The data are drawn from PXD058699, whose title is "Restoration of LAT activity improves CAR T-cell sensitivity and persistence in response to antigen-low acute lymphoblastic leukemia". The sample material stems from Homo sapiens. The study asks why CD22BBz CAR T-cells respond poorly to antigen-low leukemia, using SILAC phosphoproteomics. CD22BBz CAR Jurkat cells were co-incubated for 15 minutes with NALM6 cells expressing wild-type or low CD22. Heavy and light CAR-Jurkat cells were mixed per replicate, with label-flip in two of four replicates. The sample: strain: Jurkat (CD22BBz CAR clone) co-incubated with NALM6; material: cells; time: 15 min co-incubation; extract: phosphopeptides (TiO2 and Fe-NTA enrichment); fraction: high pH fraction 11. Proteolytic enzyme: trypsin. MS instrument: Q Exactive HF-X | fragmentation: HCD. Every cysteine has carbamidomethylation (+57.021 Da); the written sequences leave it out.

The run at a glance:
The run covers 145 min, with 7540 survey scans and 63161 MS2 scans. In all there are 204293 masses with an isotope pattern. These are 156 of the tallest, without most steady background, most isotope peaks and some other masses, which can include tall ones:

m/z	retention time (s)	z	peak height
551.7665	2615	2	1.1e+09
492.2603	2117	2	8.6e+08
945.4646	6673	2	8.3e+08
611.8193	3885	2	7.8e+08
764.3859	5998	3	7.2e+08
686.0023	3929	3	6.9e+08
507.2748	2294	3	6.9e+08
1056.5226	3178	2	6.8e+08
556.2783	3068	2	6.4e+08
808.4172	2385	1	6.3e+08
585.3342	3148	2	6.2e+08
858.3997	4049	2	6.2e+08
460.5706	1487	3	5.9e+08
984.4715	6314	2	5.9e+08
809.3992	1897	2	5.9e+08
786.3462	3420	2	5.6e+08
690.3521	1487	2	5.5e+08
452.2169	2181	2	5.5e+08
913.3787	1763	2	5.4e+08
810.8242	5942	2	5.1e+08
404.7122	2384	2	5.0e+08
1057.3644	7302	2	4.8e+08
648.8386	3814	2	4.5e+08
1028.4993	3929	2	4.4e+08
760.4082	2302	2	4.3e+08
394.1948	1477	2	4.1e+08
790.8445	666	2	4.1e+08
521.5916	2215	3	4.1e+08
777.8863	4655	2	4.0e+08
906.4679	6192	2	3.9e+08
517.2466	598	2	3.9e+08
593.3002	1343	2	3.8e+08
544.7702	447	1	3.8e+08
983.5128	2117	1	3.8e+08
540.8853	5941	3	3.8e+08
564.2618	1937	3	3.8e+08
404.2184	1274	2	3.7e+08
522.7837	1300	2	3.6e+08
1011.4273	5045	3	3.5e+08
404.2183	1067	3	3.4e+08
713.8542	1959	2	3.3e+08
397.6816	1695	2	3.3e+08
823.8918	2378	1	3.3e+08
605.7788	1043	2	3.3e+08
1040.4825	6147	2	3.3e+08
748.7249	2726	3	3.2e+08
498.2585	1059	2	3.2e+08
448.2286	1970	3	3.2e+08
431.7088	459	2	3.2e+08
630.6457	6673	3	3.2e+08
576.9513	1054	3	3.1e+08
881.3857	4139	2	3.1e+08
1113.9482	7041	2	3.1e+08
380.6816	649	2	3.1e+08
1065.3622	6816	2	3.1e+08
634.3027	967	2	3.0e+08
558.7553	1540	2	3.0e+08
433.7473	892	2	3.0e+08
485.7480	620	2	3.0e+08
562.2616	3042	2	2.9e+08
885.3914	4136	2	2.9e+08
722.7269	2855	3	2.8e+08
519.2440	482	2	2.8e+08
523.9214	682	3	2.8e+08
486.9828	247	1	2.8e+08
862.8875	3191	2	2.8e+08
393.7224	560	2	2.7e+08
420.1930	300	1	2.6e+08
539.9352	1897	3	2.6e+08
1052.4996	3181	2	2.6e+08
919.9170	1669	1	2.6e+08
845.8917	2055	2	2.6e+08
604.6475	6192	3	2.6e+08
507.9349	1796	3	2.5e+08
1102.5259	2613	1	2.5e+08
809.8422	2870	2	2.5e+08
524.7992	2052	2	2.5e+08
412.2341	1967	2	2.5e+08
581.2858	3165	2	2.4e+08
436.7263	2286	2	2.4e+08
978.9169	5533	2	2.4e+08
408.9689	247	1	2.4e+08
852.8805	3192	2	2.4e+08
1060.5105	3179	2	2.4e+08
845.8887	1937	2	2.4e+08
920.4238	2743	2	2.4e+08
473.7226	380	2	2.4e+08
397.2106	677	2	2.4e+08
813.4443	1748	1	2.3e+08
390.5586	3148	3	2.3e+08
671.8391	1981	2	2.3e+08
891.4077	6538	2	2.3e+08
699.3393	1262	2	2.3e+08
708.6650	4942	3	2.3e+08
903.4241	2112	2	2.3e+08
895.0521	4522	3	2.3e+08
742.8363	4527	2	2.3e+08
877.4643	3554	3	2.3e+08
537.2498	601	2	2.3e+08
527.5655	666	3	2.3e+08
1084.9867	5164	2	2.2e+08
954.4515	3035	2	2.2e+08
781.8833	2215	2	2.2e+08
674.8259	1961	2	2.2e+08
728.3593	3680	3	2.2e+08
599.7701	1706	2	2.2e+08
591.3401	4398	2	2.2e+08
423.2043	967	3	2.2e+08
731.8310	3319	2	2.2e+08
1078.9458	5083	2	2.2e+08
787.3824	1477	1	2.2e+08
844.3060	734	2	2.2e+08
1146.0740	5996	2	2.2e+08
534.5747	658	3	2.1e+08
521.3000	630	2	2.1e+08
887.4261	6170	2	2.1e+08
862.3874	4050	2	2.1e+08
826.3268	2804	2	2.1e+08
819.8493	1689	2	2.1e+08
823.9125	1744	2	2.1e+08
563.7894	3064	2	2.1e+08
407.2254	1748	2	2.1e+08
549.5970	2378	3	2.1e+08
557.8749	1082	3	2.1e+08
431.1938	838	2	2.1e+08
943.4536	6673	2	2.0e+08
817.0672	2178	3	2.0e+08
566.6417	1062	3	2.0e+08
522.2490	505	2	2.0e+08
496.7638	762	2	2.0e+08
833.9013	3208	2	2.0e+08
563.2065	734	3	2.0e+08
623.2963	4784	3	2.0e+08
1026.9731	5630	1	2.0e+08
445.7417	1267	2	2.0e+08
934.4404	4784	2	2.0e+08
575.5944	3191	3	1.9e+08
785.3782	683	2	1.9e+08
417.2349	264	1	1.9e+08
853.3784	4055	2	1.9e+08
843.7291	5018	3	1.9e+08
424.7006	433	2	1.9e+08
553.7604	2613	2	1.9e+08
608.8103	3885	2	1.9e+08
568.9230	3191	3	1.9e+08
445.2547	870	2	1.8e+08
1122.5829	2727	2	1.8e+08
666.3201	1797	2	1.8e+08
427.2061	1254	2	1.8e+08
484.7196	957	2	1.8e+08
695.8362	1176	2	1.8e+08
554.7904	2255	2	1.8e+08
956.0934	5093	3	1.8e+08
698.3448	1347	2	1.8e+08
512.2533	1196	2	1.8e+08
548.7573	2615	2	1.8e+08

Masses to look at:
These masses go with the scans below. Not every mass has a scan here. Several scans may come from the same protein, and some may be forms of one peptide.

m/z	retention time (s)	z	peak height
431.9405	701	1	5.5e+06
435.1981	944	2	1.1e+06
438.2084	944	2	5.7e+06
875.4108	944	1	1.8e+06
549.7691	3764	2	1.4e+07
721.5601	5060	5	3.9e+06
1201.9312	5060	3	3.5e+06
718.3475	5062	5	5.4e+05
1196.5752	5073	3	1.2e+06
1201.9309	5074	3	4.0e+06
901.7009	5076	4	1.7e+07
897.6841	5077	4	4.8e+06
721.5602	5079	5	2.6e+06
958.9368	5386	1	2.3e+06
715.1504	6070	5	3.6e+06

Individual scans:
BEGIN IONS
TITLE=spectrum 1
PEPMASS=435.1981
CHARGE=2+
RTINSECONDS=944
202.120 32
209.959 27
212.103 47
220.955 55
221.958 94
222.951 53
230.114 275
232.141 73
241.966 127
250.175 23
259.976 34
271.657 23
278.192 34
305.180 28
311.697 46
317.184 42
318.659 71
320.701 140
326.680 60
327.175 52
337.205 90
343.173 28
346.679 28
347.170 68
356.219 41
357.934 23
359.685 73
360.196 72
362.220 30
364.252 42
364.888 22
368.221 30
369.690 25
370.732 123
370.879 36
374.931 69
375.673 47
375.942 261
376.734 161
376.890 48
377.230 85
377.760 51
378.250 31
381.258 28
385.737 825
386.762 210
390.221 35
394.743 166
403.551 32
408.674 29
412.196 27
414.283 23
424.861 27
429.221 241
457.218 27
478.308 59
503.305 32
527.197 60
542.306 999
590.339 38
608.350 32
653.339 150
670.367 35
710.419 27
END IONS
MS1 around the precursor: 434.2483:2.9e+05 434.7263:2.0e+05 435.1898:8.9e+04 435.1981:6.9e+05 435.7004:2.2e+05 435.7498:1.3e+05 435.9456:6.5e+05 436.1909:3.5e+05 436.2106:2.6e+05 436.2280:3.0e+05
Annotation: y2+ +GR (232.141); y3+ +Q (360.196); y4+ +S[Phospho] (527.197); b2+ +TQ (230.114); y3-NH3+ (343.173); y4-H3PO4+ (429.221); y5-H3PO4+ (542.306); y5-H3PO4++ (271.657); y6-H3PO4+ (670.367); y6-H2O++ (375.673); b2-H2O+ (212.103); a2+ (202.120)
Shortlist:
1. TQLS[Phospho]QGR: near certain, 99%

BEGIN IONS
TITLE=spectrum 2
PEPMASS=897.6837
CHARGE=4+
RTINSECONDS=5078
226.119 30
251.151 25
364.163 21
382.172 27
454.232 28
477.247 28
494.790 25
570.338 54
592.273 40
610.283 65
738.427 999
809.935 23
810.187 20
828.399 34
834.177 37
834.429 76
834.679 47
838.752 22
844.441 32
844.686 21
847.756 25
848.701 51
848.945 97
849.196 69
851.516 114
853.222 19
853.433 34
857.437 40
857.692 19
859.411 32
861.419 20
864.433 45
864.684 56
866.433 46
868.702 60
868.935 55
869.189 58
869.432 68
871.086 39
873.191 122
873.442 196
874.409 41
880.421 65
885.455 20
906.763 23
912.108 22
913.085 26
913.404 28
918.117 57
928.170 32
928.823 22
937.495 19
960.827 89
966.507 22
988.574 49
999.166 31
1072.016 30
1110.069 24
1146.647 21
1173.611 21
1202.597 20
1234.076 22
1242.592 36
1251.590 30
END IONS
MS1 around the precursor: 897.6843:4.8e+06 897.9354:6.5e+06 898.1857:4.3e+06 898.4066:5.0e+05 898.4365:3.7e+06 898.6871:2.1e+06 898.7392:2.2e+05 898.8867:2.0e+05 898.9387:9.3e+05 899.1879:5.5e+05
Annotation: y6+ (570.338); y8+ +PA (738.427); y9+ +L (851.516); y10+ +H (988.574); y10++ (494.790); y12+ +SA (1146.647); y19++ (937.495); y22++ +PTM[Oxidation] (1110.069); y24+++ +KS[Phospho] (838.752); y27+++ +PLR (960.827); y28+++ +D (999.166); y31++++ +PQL (834.177); b10+ (1202.597); b24+++ (913.085); b4-H3PO4+ (382.172); b6-H3PO4+ (610.283); b23-H3PO4++ (1251.590); p-H3PO4++++ (873.191); internal-PQ (226.119); internal-HL (251.151); internal-PQLD (454.232); y31++++ iso1 (834.429); y31++++ iso2 (834.679); p-H3PO4++++ iso1 (873.442)
Shortlist:
1. SS[Phospho]PQLDPLRKS[Phospho]PTM[Oxidation]EQAVQTASAHLPAPAAVGR: toss-up, 50%
2. S[Phospho]SPQLDPLRKS[Phospho]PTM[Oxidation]EQAVQTASAHLPAPAAVGR: long shot, 35%

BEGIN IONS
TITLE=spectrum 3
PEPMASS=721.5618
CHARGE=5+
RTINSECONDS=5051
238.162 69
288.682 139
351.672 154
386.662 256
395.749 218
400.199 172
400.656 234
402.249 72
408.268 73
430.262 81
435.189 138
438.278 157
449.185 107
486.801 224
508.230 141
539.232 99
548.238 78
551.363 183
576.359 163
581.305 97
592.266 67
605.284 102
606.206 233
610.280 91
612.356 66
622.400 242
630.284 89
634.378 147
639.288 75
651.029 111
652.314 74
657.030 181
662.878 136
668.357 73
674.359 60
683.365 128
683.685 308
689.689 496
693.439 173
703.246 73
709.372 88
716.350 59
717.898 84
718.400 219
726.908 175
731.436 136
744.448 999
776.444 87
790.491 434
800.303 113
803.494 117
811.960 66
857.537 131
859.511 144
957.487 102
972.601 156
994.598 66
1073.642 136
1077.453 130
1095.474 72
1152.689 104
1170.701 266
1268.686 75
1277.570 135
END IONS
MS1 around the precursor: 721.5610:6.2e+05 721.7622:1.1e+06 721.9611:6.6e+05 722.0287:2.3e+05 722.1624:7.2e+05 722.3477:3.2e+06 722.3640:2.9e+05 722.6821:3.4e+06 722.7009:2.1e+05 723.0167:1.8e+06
Annotation: y2+ +GR[Label:13C(6)] (238.162); y4+ +AV (408.268); y6+ +PA (576.359); y6++ (288.682); y8+ +PA (744.448); y9+ +L (857.537); y10+ +H (994.598); y13++ +ASA (612.356); y14++ +T (662.878); y15++ +Q (726.908); y16++ +V (776.444); y17++ +A (811.960); y15-H2O++ (717.898); y15-NH3++ (718.400); b6-H3PO4+ (610.280)
Shortlist:
1. SS[Phospho]PQLDPLR[Label:13C(6)]K[Label:2H(4)]S[Phospho]PTM[Oxidation]EQAVQTASAHLPAPAAVGR[Label:13C(6)]: toss-up, 45%
2. S[Phospho]SPQLDPLR[Label:13C(6)]K[Label:2H(4)]S[Phospho]PTM[Oxidation]EQAVQTASAHLPAPAAVGR[Label:13C(6)]: long shot, 30%
3. S[Phospho]S[Phospho]PQLDPLR[Label:13C(6)]K[Label:2H(4)]SPTM[Oxidation]EQAVQTASAHLPAPAAVGR[Label:13C(6)]: long shot, 5%

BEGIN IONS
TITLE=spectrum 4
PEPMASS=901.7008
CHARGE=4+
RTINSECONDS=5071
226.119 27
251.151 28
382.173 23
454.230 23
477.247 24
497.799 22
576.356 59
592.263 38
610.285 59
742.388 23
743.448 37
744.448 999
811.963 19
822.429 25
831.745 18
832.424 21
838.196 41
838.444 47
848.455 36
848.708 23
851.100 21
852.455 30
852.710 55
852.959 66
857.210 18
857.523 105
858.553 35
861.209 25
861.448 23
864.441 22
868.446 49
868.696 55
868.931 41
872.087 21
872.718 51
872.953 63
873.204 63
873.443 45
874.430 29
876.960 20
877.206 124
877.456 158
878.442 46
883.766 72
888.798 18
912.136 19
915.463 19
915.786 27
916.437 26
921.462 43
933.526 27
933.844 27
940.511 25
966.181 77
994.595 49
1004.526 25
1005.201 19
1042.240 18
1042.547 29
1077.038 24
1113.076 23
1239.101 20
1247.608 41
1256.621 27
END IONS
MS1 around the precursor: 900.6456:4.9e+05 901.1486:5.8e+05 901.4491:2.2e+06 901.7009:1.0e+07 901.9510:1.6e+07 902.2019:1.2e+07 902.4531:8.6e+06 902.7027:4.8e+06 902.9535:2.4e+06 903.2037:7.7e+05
Annotation: y6+ (576.356); y8+ +PA (744.448); y9+ +L (857.523); y10+ +H (994.595); y10++ (497.799); y17++ (811.963); y19++ +EQ (940.511); y22++ +PTM[Oxidation] (1113.076); y22+++ (742.388); y26+++ (933.844); y27+++ +P (966.181); y28+++ +D (1004.526); y31++++ +PQL (838.196); b24+++ (916.437); b4-H3PO4+ (382.173); b6-H3PO4+ (610.285); b23-H3PO4++ (1256.621); p-H3PO4++++ (877.206); internal-PQ (226.119); internal-HL (251.151); internal-PQLD (454.230); y31++++ iso1 (838.444); p-H3PO4++++ iso1 (877.456)
Shortlist:
1. SS[Phospho]PQLDPLR[Label:13C(6)]K[Label:2H(4)]S[Phospho]PTM[Oxidation]EQAVQTASAHLPAPAAVGR[Label:13C(6)]: toss-up, 50%
2. S[Phospho]SPQLDPLR[Label:13C(6)]K[Label:2H(4)]S[Phospho]PTM[Oxidation]EQAVQTASAHLPAPAAVGR[Label:13C(6)]: long shot, 35%

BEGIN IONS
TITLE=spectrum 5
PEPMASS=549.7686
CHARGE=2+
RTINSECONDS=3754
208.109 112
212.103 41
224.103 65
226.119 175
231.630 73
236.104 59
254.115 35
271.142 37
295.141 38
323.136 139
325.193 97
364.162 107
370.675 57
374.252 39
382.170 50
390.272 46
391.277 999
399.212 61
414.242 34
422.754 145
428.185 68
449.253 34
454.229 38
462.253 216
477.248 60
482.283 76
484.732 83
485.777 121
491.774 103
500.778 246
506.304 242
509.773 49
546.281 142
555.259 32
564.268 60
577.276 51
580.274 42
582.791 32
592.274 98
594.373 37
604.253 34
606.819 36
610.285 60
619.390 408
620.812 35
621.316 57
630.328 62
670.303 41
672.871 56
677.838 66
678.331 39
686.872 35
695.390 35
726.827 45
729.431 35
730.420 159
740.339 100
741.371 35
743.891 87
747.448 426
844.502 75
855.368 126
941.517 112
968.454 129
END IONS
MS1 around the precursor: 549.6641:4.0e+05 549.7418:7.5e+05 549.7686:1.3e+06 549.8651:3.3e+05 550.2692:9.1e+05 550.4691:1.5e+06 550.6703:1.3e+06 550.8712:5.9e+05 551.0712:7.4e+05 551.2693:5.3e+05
Annotation: y3+ +PLR[Label:13C(6)] (391.277); y4+ +D (506.304); y5+ +L (619.390); y6+ +Q (747.448); y7+ +P (844.502); y7++ (422.754); y3-NH3+ (374.252); y6-H2O+ (729.431); y6-NH3+ (730.420); y7-NH3++ (414.242); b3-H3PO4+ (254.115); b4-H3PO4+ (382.170); b6-H3PO4+ (610.285); p-H3PO4++ (500.778); internal-PQ (226.119); internal-PQLD (454.229)
Shortlist:
1. SS[Phospho]PQLDPLR[Label:13C(6)]: likely, 65%
2. S[Phospho]SPQLDPLR[Label:13C(6)]: long shot, 30%

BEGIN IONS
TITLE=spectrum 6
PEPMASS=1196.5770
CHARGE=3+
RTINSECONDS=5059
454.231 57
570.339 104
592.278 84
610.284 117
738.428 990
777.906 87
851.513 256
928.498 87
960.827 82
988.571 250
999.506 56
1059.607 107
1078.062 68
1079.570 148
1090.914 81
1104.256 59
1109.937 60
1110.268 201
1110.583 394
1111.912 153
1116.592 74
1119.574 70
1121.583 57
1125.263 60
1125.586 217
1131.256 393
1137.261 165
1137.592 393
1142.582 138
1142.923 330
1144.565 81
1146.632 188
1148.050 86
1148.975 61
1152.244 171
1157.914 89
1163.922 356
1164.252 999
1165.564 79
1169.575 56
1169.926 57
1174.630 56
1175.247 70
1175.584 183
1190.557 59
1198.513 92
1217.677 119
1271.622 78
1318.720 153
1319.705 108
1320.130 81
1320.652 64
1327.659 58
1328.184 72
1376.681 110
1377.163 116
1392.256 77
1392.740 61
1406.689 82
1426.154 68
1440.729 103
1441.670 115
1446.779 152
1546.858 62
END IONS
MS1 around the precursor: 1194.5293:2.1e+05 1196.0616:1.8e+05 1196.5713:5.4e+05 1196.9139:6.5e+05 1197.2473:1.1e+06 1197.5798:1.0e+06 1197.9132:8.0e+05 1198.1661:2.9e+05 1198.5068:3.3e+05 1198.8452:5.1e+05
Annotation: y6+ (570.339); y8+ +PA (738.428); y9+ +L (851.513); y10+ +H (988.571); y11+ +A (1059.607); y12+ +S (1146.632); y13+ +A (1217.677); y14+ +T (1318.720); y15+ +Q (1446.779); y27++ (1440.729); y19-H2O++ (928.498); y23-H3PO4++ (1144.565); b6-H3PO4+ (610.284); b11-H3PO4+ (1271.622); b24-H3PO4++ (1320.130); b25-H3PO4++ (1376.681); p-H3PO4+++ (1163.922); p-CH4SO+++ (1175.247); p-H2O+++ (1190.557); internal-PQLD (454.231); p-H3PO4+++ iso1 (1164.252); p-CH4SO+++ iso1 (1175.584)
Shortlist:
1. S[Phospho]SPQLDPLRKS[Phospho]PTM[Oxidation]EQAVQTASAHLPAPAAVGR: toss-up, 45%
2. SS[Phospho]PQLDPLRKS[Phospho]PTM[Oxidation]EQAVQTASAHLPAPAAVGR: long shot, 35%

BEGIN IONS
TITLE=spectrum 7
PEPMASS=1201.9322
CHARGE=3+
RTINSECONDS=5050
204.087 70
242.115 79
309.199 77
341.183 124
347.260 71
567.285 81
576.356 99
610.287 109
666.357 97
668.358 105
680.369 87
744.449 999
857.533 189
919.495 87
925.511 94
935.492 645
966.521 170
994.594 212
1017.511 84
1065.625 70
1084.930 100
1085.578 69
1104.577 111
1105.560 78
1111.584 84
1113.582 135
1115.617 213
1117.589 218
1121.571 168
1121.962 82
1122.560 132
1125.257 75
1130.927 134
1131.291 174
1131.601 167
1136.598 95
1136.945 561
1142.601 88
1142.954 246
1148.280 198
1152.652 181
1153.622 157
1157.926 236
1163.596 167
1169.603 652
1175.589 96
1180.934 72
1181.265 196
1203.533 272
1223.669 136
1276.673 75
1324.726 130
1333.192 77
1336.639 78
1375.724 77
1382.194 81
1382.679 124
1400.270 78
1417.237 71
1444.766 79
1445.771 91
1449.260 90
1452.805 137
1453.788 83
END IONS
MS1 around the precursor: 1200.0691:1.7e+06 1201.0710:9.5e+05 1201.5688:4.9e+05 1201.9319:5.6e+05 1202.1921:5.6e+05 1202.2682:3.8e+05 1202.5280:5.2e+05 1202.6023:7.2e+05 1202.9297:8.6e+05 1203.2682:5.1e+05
Annotation: y6+ (576.356); y8+ +PA (744.449); y9+ +L (857.533); y10+ +H (994.594); y11+ +A (1065.625); y12+ +S (1152.652); y14+ +TA (1324.726); y15+ +Q (1452.805); y22-NH3++ (1104.577); b6-H3PO4+ (610.287)
Shortlist:
1. S[Phospho]SPQLDPLR[Label:13C(6)]K[Label:2H(4)]S[Phospho]PTM[Oxidation]EQAVQTASAHLPAPAAVGR[Label:13C(6)]: toss-up, 45%
2. SS[Phospho]PQLDPLR[Label:13C(6)]K[Label:2H(4)]S[Phospho]PTM[Oxidation]EQAVQTASAHLPAPAAVGR[Label:13C(6)]: long shot, 25%
3. S[Phospho]SPQLDPLR[Label:13C(6)]K[Label:2H(4)]SPT[Phospho]M[Oxidation]EQAVQTASAHLPAPAAVGR[Label:13C(6)]: long shot, 5%

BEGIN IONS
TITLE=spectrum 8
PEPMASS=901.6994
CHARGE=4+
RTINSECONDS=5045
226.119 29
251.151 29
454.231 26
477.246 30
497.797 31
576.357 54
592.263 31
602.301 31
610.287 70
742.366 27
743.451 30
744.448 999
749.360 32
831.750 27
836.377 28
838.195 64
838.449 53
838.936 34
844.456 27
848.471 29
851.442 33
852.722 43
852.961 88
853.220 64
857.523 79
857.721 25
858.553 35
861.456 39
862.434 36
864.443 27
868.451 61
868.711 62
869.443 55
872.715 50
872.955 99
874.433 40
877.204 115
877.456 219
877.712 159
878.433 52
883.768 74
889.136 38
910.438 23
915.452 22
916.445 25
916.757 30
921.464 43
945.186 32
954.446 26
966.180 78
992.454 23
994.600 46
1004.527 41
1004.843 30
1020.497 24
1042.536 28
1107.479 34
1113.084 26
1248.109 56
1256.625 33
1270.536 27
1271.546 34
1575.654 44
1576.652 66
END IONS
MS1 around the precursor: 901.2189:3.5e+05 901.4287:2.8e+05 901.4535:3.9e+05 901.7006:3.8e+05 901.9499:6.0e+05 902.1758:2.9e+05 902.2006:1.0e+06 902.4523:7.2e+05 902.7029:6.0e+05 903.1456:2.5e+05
Annotation: y6+ (576.357); y8+ +PA (744.448); y9+ +L (857.523); y10+ +H (994.600); y10++ (497.797); y22++ (1113.084); y27+++ (966.180); y28+++ +D (1004.527); y31++++ +PQL (838.195); b6-H3PO4+ (610.287); b15-H3PO4++ (878.433); b23-H3PO4++ (1256.625); p-H3PO4++++ (877.204); internal-PQ (226.119); internal-HL (251.151); internal-PQLD (454.231); y31++++ iso1 (838.449); p-H3PO4++++ iso1 (877.456); p-H3PO4++++ iso2 (877.712)
Shortlist:
1. SS[Phospho]PQLDPLR[Label:13C(6)]K[Label:2H(4)]S[Phospho]PTM[Oxidation]EQAVQTASAHLPAPAAVGR[Label:13C(6)]: toss-up, 45%
2. S[Phospho]SPQLDPLR[Label:13C(6)]K[Label:2H(4)]S[Phospho]PTM[Oxidation]EQAVQTASAHLPAPAAVGR[Label:13C(6)]: long shot, 30%

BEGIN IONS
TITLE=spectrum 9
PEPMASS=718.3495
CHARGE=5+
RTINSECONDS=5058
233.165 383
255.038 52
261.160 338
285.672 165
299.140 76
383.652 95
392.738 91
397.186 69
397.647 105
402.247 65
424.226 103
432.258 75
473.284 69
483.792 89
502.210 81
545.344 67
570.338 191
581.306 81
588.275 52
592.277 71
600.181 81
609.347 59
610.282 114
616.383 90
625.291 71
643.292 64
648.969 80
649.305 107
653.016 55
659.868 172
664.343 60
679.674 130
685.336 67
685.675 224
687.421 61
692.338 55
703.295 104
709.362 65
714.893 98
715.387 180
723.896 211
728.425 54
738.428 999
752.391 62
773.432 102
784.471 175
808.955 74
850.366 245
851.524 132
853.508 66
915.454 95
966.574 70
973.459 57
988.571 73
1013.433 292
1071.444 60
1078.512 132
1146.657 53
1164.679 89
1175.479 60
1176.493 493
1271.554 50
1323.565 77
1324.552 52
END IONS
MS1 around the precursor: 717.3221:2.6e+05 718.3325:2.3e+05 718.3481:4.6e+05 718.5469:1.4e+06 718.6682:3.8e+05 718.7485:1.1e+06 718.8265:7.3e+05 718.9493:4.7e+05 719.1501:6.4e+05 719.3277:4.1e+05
Annotation: y4+ (402.247); y5+ +A (473.284); y6+ +P (570.338); y6++ (285.672); y8+ +PA (738.428); y10+ +HL (988.571); y13++ +ASA (609.347); y14++ +T (659.868); y15++ +Q (723.896); y16++ +V (773.432); y17++ +A (808.955); b2+ +SS[Phospho] (255.038); y15-H2O++ (714.893); y15-NH3++ (715.387); b6-H3PO4+ (610.282); b17-NH3++ (1013.433)
Shortlist:
1. SS[Phospho]PQLDPLRKS[Phospho]PTM[Oxidation]EQAVQTASAHLPAPAAVGR: toss-up, 45%
2. S[Phospho]SPQLDPLRKS[Phospho]PTM[Oxidation]EQAVQTASAHLPAPAAVGR: long shot, 35%

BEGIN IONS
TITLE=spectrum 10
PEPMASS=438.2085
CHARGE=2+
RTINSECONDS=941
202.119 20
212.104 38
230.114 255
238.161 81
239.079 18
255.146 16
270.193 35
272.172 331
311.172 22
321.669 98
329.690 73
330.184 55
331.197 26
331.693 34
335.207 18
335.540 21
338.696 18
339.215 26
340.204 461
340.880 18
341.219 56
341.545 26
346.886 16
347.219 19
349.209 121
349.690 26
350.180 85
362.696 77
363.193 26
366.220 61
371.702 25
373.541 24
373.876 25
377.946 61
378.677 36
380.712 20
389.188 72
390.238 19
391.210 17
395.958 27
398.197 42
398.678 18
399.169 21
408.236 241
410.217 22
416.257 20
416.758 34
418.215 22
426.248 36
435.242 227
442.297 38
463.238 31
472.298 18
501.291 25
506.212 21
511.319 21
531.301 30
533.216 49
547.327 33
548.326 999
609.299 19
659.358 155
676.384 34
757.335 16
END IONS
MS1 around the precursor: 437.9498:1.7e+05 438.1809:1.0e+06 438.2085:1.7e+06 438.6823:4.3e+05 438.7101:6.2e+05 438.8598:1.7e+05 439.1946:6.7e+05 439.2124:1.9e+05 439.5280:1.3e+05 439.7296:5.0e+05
Relative to scan 1, this peptide measures about 6.02 Da heavier. Recurring here: that scan's b2+. Moved by the same mass: scan 1's y2+ to 238.161, y3+ to 366.220, y4+ to 533.216.
Annotation: y2+ +GR[Label:13C(6)] (238.161); y3+ +Q (366.220); y4+ +S[Phospho] (533.216); b2+ +TQ (230.114); y4-H3PO4+ (435.242); y5-H3PO4+ (548.326); y6-H3PO4+ (676.384); y6-NH3+ (757.335); y6-H3PO4++ (338.696); y6-H2O++ (378.677); b2-H2O+ (212.104); a2+ (202.119)
Shortlist:
1. TQLS[Phospho]QGR[Label:13C(6)]: near certain, 99%

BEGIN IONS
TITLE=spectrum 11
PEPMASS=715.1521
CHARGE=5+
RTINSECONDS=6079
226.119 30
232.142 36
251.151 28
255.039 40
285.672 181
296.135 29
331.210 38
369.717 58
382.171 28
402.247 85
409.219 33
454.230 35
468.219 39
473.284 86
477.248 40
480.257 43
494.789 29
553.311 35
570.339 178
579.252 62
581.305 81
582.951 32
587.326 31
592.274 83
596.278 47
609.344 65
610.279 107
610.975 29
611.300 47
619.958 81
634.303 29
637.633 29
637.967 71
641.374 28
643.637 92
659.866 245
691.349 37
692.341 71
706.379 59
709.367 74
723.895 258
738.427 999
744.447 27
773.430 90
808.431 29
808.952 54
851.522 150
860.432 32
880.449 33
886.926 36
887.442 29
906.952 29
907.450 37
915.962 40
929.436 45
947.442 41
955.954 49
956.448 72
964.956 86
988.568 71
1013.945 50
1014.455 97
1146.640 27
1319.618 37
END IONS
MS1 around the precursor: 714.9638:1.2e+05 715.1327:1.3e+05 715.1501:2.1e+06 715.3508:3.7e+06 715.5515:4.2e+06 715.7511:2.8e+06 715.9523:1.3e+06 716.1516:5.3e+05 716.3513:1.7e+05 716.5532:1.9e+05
Annotation: y2+ +GR (232.142); y3+ +V (331.210); y4+ +A (402.247); y5+ +A (473.284); y6+ +P (570.339); y6++ (285.672); y7+ +A (641.374); y8+ +P (738.427); y8++ (369.717); y10+ +HL (988.568); y10++ (494.789); y12+ +SA (1146.640); y13++ +A (609.344); y14++ +T (659.866); y15++ +Q (723.895); y16++ +V (773.430); y17++ +A (808.952); b2+ +SS[Phospho] (255.039); b17++ (1013.945); y6-NH3+ (553.311); b4-H3PO4+ (382.171); b6-H3PO4+ (610.279); b16-H3PO4++ (929.436); b17-H3PO4++ (964.956); internal-PQ (226.119); internal-HL (251.151); internal-SAH (296.135); internal-SAHL (409.219); internal-PQLD (454.230); b17++ iso1 (1014.455)
Shortlist:
1. SS[Phospho]PQLDPLRKS[Phospho]PTMEQAVQTASAHLPAPAAVGR: likely, 70%
2. S[Phospho]SPQLDPLRKS[Phospho]PTMEQAVQTASAHLPAPAAVGR: long shot, 15%
3. SS[Phospho]PQLDPLRKSPT[Phospho]MEQAVQTASAHLPAPAAVGR: long shot, 10%

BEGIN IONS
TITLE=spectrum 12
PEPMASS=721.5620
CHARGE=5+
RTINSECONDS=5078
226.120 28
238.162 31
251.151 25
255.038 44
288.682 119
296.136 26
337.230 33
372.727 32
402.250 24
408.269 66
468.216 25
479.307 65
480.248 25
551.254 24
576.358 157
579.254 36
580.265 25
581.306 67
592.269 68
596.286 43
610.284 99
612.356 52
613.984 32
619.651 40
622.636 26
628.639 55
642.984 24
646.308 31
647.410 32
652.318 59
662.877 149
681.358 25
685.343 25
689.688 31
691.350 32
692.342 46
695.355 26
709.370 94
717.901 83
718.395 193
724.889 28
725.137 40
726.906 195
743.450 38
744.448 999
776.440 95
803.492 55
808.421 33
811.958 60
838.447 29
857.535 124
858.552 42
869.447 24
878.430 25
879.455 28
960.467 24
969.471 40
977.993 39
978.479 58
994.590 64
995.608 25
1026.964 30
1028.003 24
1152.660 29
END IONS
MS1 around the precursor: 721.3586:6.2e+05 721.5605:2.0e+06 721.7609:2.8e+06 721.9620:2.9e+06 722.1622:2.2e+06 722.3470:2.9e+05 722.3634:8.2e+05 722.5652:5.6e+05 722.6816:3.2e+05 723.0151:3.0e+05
Annotation: y2+ +GR[Label:13C(6)] (238.162); y3+ +V (337.230); y4+ +A (408.269); y5+ +A (479.307); y6+ +P (576.358); y6++ (288.682); y8+ +PA (744.448); y8++ (372.727); y9+ +L (857.535); y10+ +H (994.590); y12+ +SA (1152.660); y13++ +A (612.356); y14++ +T (662.877); y15++ +Q (726.906); y16++ +V (776.440); y17++ +A (811.958); b2+ +SS[Phospho] (255.038); b17++ (1026.964); y15-H2O++ (717.901); y15-NH3++ (718.395); b6-H3PO4+ (610.284); b15-H3PO4++ (878.430); internal-PQ (226.120); internal-HL (251.151); internal-SAH (296.136)
Shortlist:
1. SS[Phospho]PQLDPLR[Label:13C(6)]K[Label:2H(4)]S[Phospho]PTM[Oxidation]EQAVQTASAHLPAPAAVGR[Label:13C(6)]: toss-up, 60%
2. S[Phospho]SPQLDPLR[Label:13C(6)]K[Label:2H(4)]S[Phospho]PTM[Oxidation]EQAVQTASAHLPAPAAVGR[Label:13C(6)]: long shot, 25%
3. SS[Phospho]PQLDPLR[Label:13C(6)]K[Label:2H(4)]SPT[Phospho]M[Oxidation]EQAVQTASAHLPAPAAVGR[Label:13C(6)]: long shot, 5%

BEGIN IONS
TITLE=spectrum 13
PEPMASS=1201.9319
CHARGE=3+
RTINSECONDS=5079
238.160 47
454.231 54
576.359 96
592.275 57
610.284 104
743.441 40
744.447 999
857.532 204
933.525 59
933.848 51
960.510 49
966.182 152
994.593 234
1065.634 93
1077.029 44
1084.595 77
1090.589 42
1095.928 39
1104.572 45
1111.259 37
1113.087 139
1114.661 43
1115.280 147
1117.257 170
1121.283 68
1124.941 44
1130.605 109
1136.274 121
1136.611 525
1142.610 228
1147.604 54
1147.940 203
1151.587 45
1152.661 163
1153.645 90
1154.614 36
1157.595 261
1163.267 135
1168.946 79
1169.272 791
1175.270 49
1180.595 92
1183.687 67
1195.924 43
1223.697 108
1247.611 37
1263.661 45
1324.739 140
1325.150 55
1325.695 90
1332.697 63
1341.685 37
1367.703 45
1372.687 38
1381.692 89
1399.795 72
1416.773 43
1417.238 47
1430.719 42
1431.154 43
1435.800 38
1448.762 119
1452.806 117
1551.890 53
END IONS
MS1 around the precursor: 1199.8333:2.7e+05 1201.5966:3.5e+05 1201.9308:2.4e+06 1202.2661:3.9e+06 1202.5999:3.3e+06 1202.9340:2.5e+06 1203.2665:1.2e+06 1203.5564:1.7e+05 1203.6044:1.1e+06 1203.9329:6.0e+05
Annotation: y2+ +GR[Label:13C(6)] (238.160); y6+ (576.359); y8+ +PA (744.447); y9+ +L (857.532); y10+ +H (994.593); y11+ +A (1065.634); y12+ +S (1152.661); y13+ +A (1223.697); y14+ +T (1324.739); y15+ +Q (1452.806); y16+ +V (1551.890); y22++ (1113.087); y27++ (1448.762); y31+++ (1117.257); y15-NH3+ (1435.800); y22-NH3++ (1104.572); y23-H3PO4++ (1147.604); y27-H3PO4++ (1399.795); y27-CH4SO++ (1416.773); b6-H3PO4+ (610.284); b10-H3PO4+ (1114.661); b24-H3PO4++ (1325.150); b25-H3PO4++ (1381.692); p-H3PO4+++ (1169.272); p-CH4SO+++ (1180.595); p-H2O+++ (1195.924); internal-PQLD (454.231)
Shortlist:
1. S[Phospho]SPQLDPLR[Label:13C(6)]K[Label:2H(4)]S[Phospho]PTM[Oxidation]EQAVQTASAHLPAPAAVGR[Label:13C(6)]: toss-up, 45%
2. SS[Phospho]PQLDPLR[Label:13C(6)]K[Label:2H(4)]S[Phospho]PTM[Oxidation]EQAVQTASAHLPAPAAVGR[Label:13C(6)]: toss-up, 40%

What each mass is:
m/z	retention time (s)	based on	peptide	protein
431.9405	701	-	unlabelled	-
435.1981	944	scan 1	TQLS[Phospho]QGR	LSM14A
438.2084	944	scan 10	TQLS[Phospho]QGR[Label:13C(6)]	LSM14A
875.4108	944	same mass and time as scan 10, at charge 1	TQLS[Phospho]QGR[Label:13C(6)]	LSM14A
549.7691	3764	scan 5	SS[Phospho]PQLDPLR[Label:13C(6)] (site uncertain)	LSM14A
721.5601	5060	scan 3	SS[Phospho]PQLDPLR[Label:13C(6)]K[Label:2H(4)]S[Phospho]PTM[Oxidation]EQAVQTASAHLPAPAAVGR[Label:13C(6)] (only a guess)	LSM14A, if the peptide is right
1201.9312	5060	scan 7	S[Phospho]SPQLDPLR[Label:13C(6)]K[Label:2H(4)]S[Phospho]PTM[Oxidation]EQAVQTASAHLPAPAAVGR[Label:13C(6)] (only a guess)	LSM14A, if the peptide is right
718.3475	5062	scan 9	SS[Phospho]PQLDPLRKS[Phospho]PTM[Oxidation]EQAVQTASAHLPAPAAVGR (only a guess)	LSM14A, if the peptide is right
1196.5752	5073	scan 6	S[Phospho]SPQLDPLRKS[Phospho]PTM[Oxidation]EQAVQTASAHLPAPAAVGR (only a guess)	LSM14A, if the peptide is right
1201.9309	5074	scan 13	S[Phospho]SPQLDPLR[Label:13C(6)]K[Label:2H(4)]S[Phospho]PTM[Oxidation]EQAVQTASAHLPAPAAVGR[Label:13C(6)] (site uncertain)	LSM14A
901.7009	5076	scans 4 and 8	SS[Phospho]PQLDPLR[Label:13C(6)]K[Label:2H(4)]S[Phospho]PTM[Oxidation]EQAVQTASAHLPAPAAVGR[Label:13C(6)] (site uncertain)	LSM14A
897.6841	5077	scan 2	SS[Phospho]PQLDPLRKS[Phospho]PTM[Oxidation]EQAVQTASAHLPAPAAVGR (site uncertain)	LSM14A
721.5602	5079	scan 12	SS[Phospho]PQLDPLR[Label:13C(6)]K[Label:2H(4)]S[Phospho]PTM[Oxidation]EQAVQTASAHLPAPAAVGR[Label:13C(6)] (site uncertain)	LSM14A
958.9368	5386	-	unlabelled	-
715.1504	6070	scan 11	SS[Phospho]PQLDPLRKS[Phospho]PTMEQAVQTASAHLPAPAAVGR (site uncertain)	LSM14A

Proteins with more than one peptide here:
- Scans 1, 2, 4, 5, 10, 11, 12 and 13: 3 peptides of Protein LSM14 homolog A (LSM14A, Q8ND56). These scans cover residues 175-214 of its 463 residues. Scans 3, 6, 7, 8 and 9 may belong here too.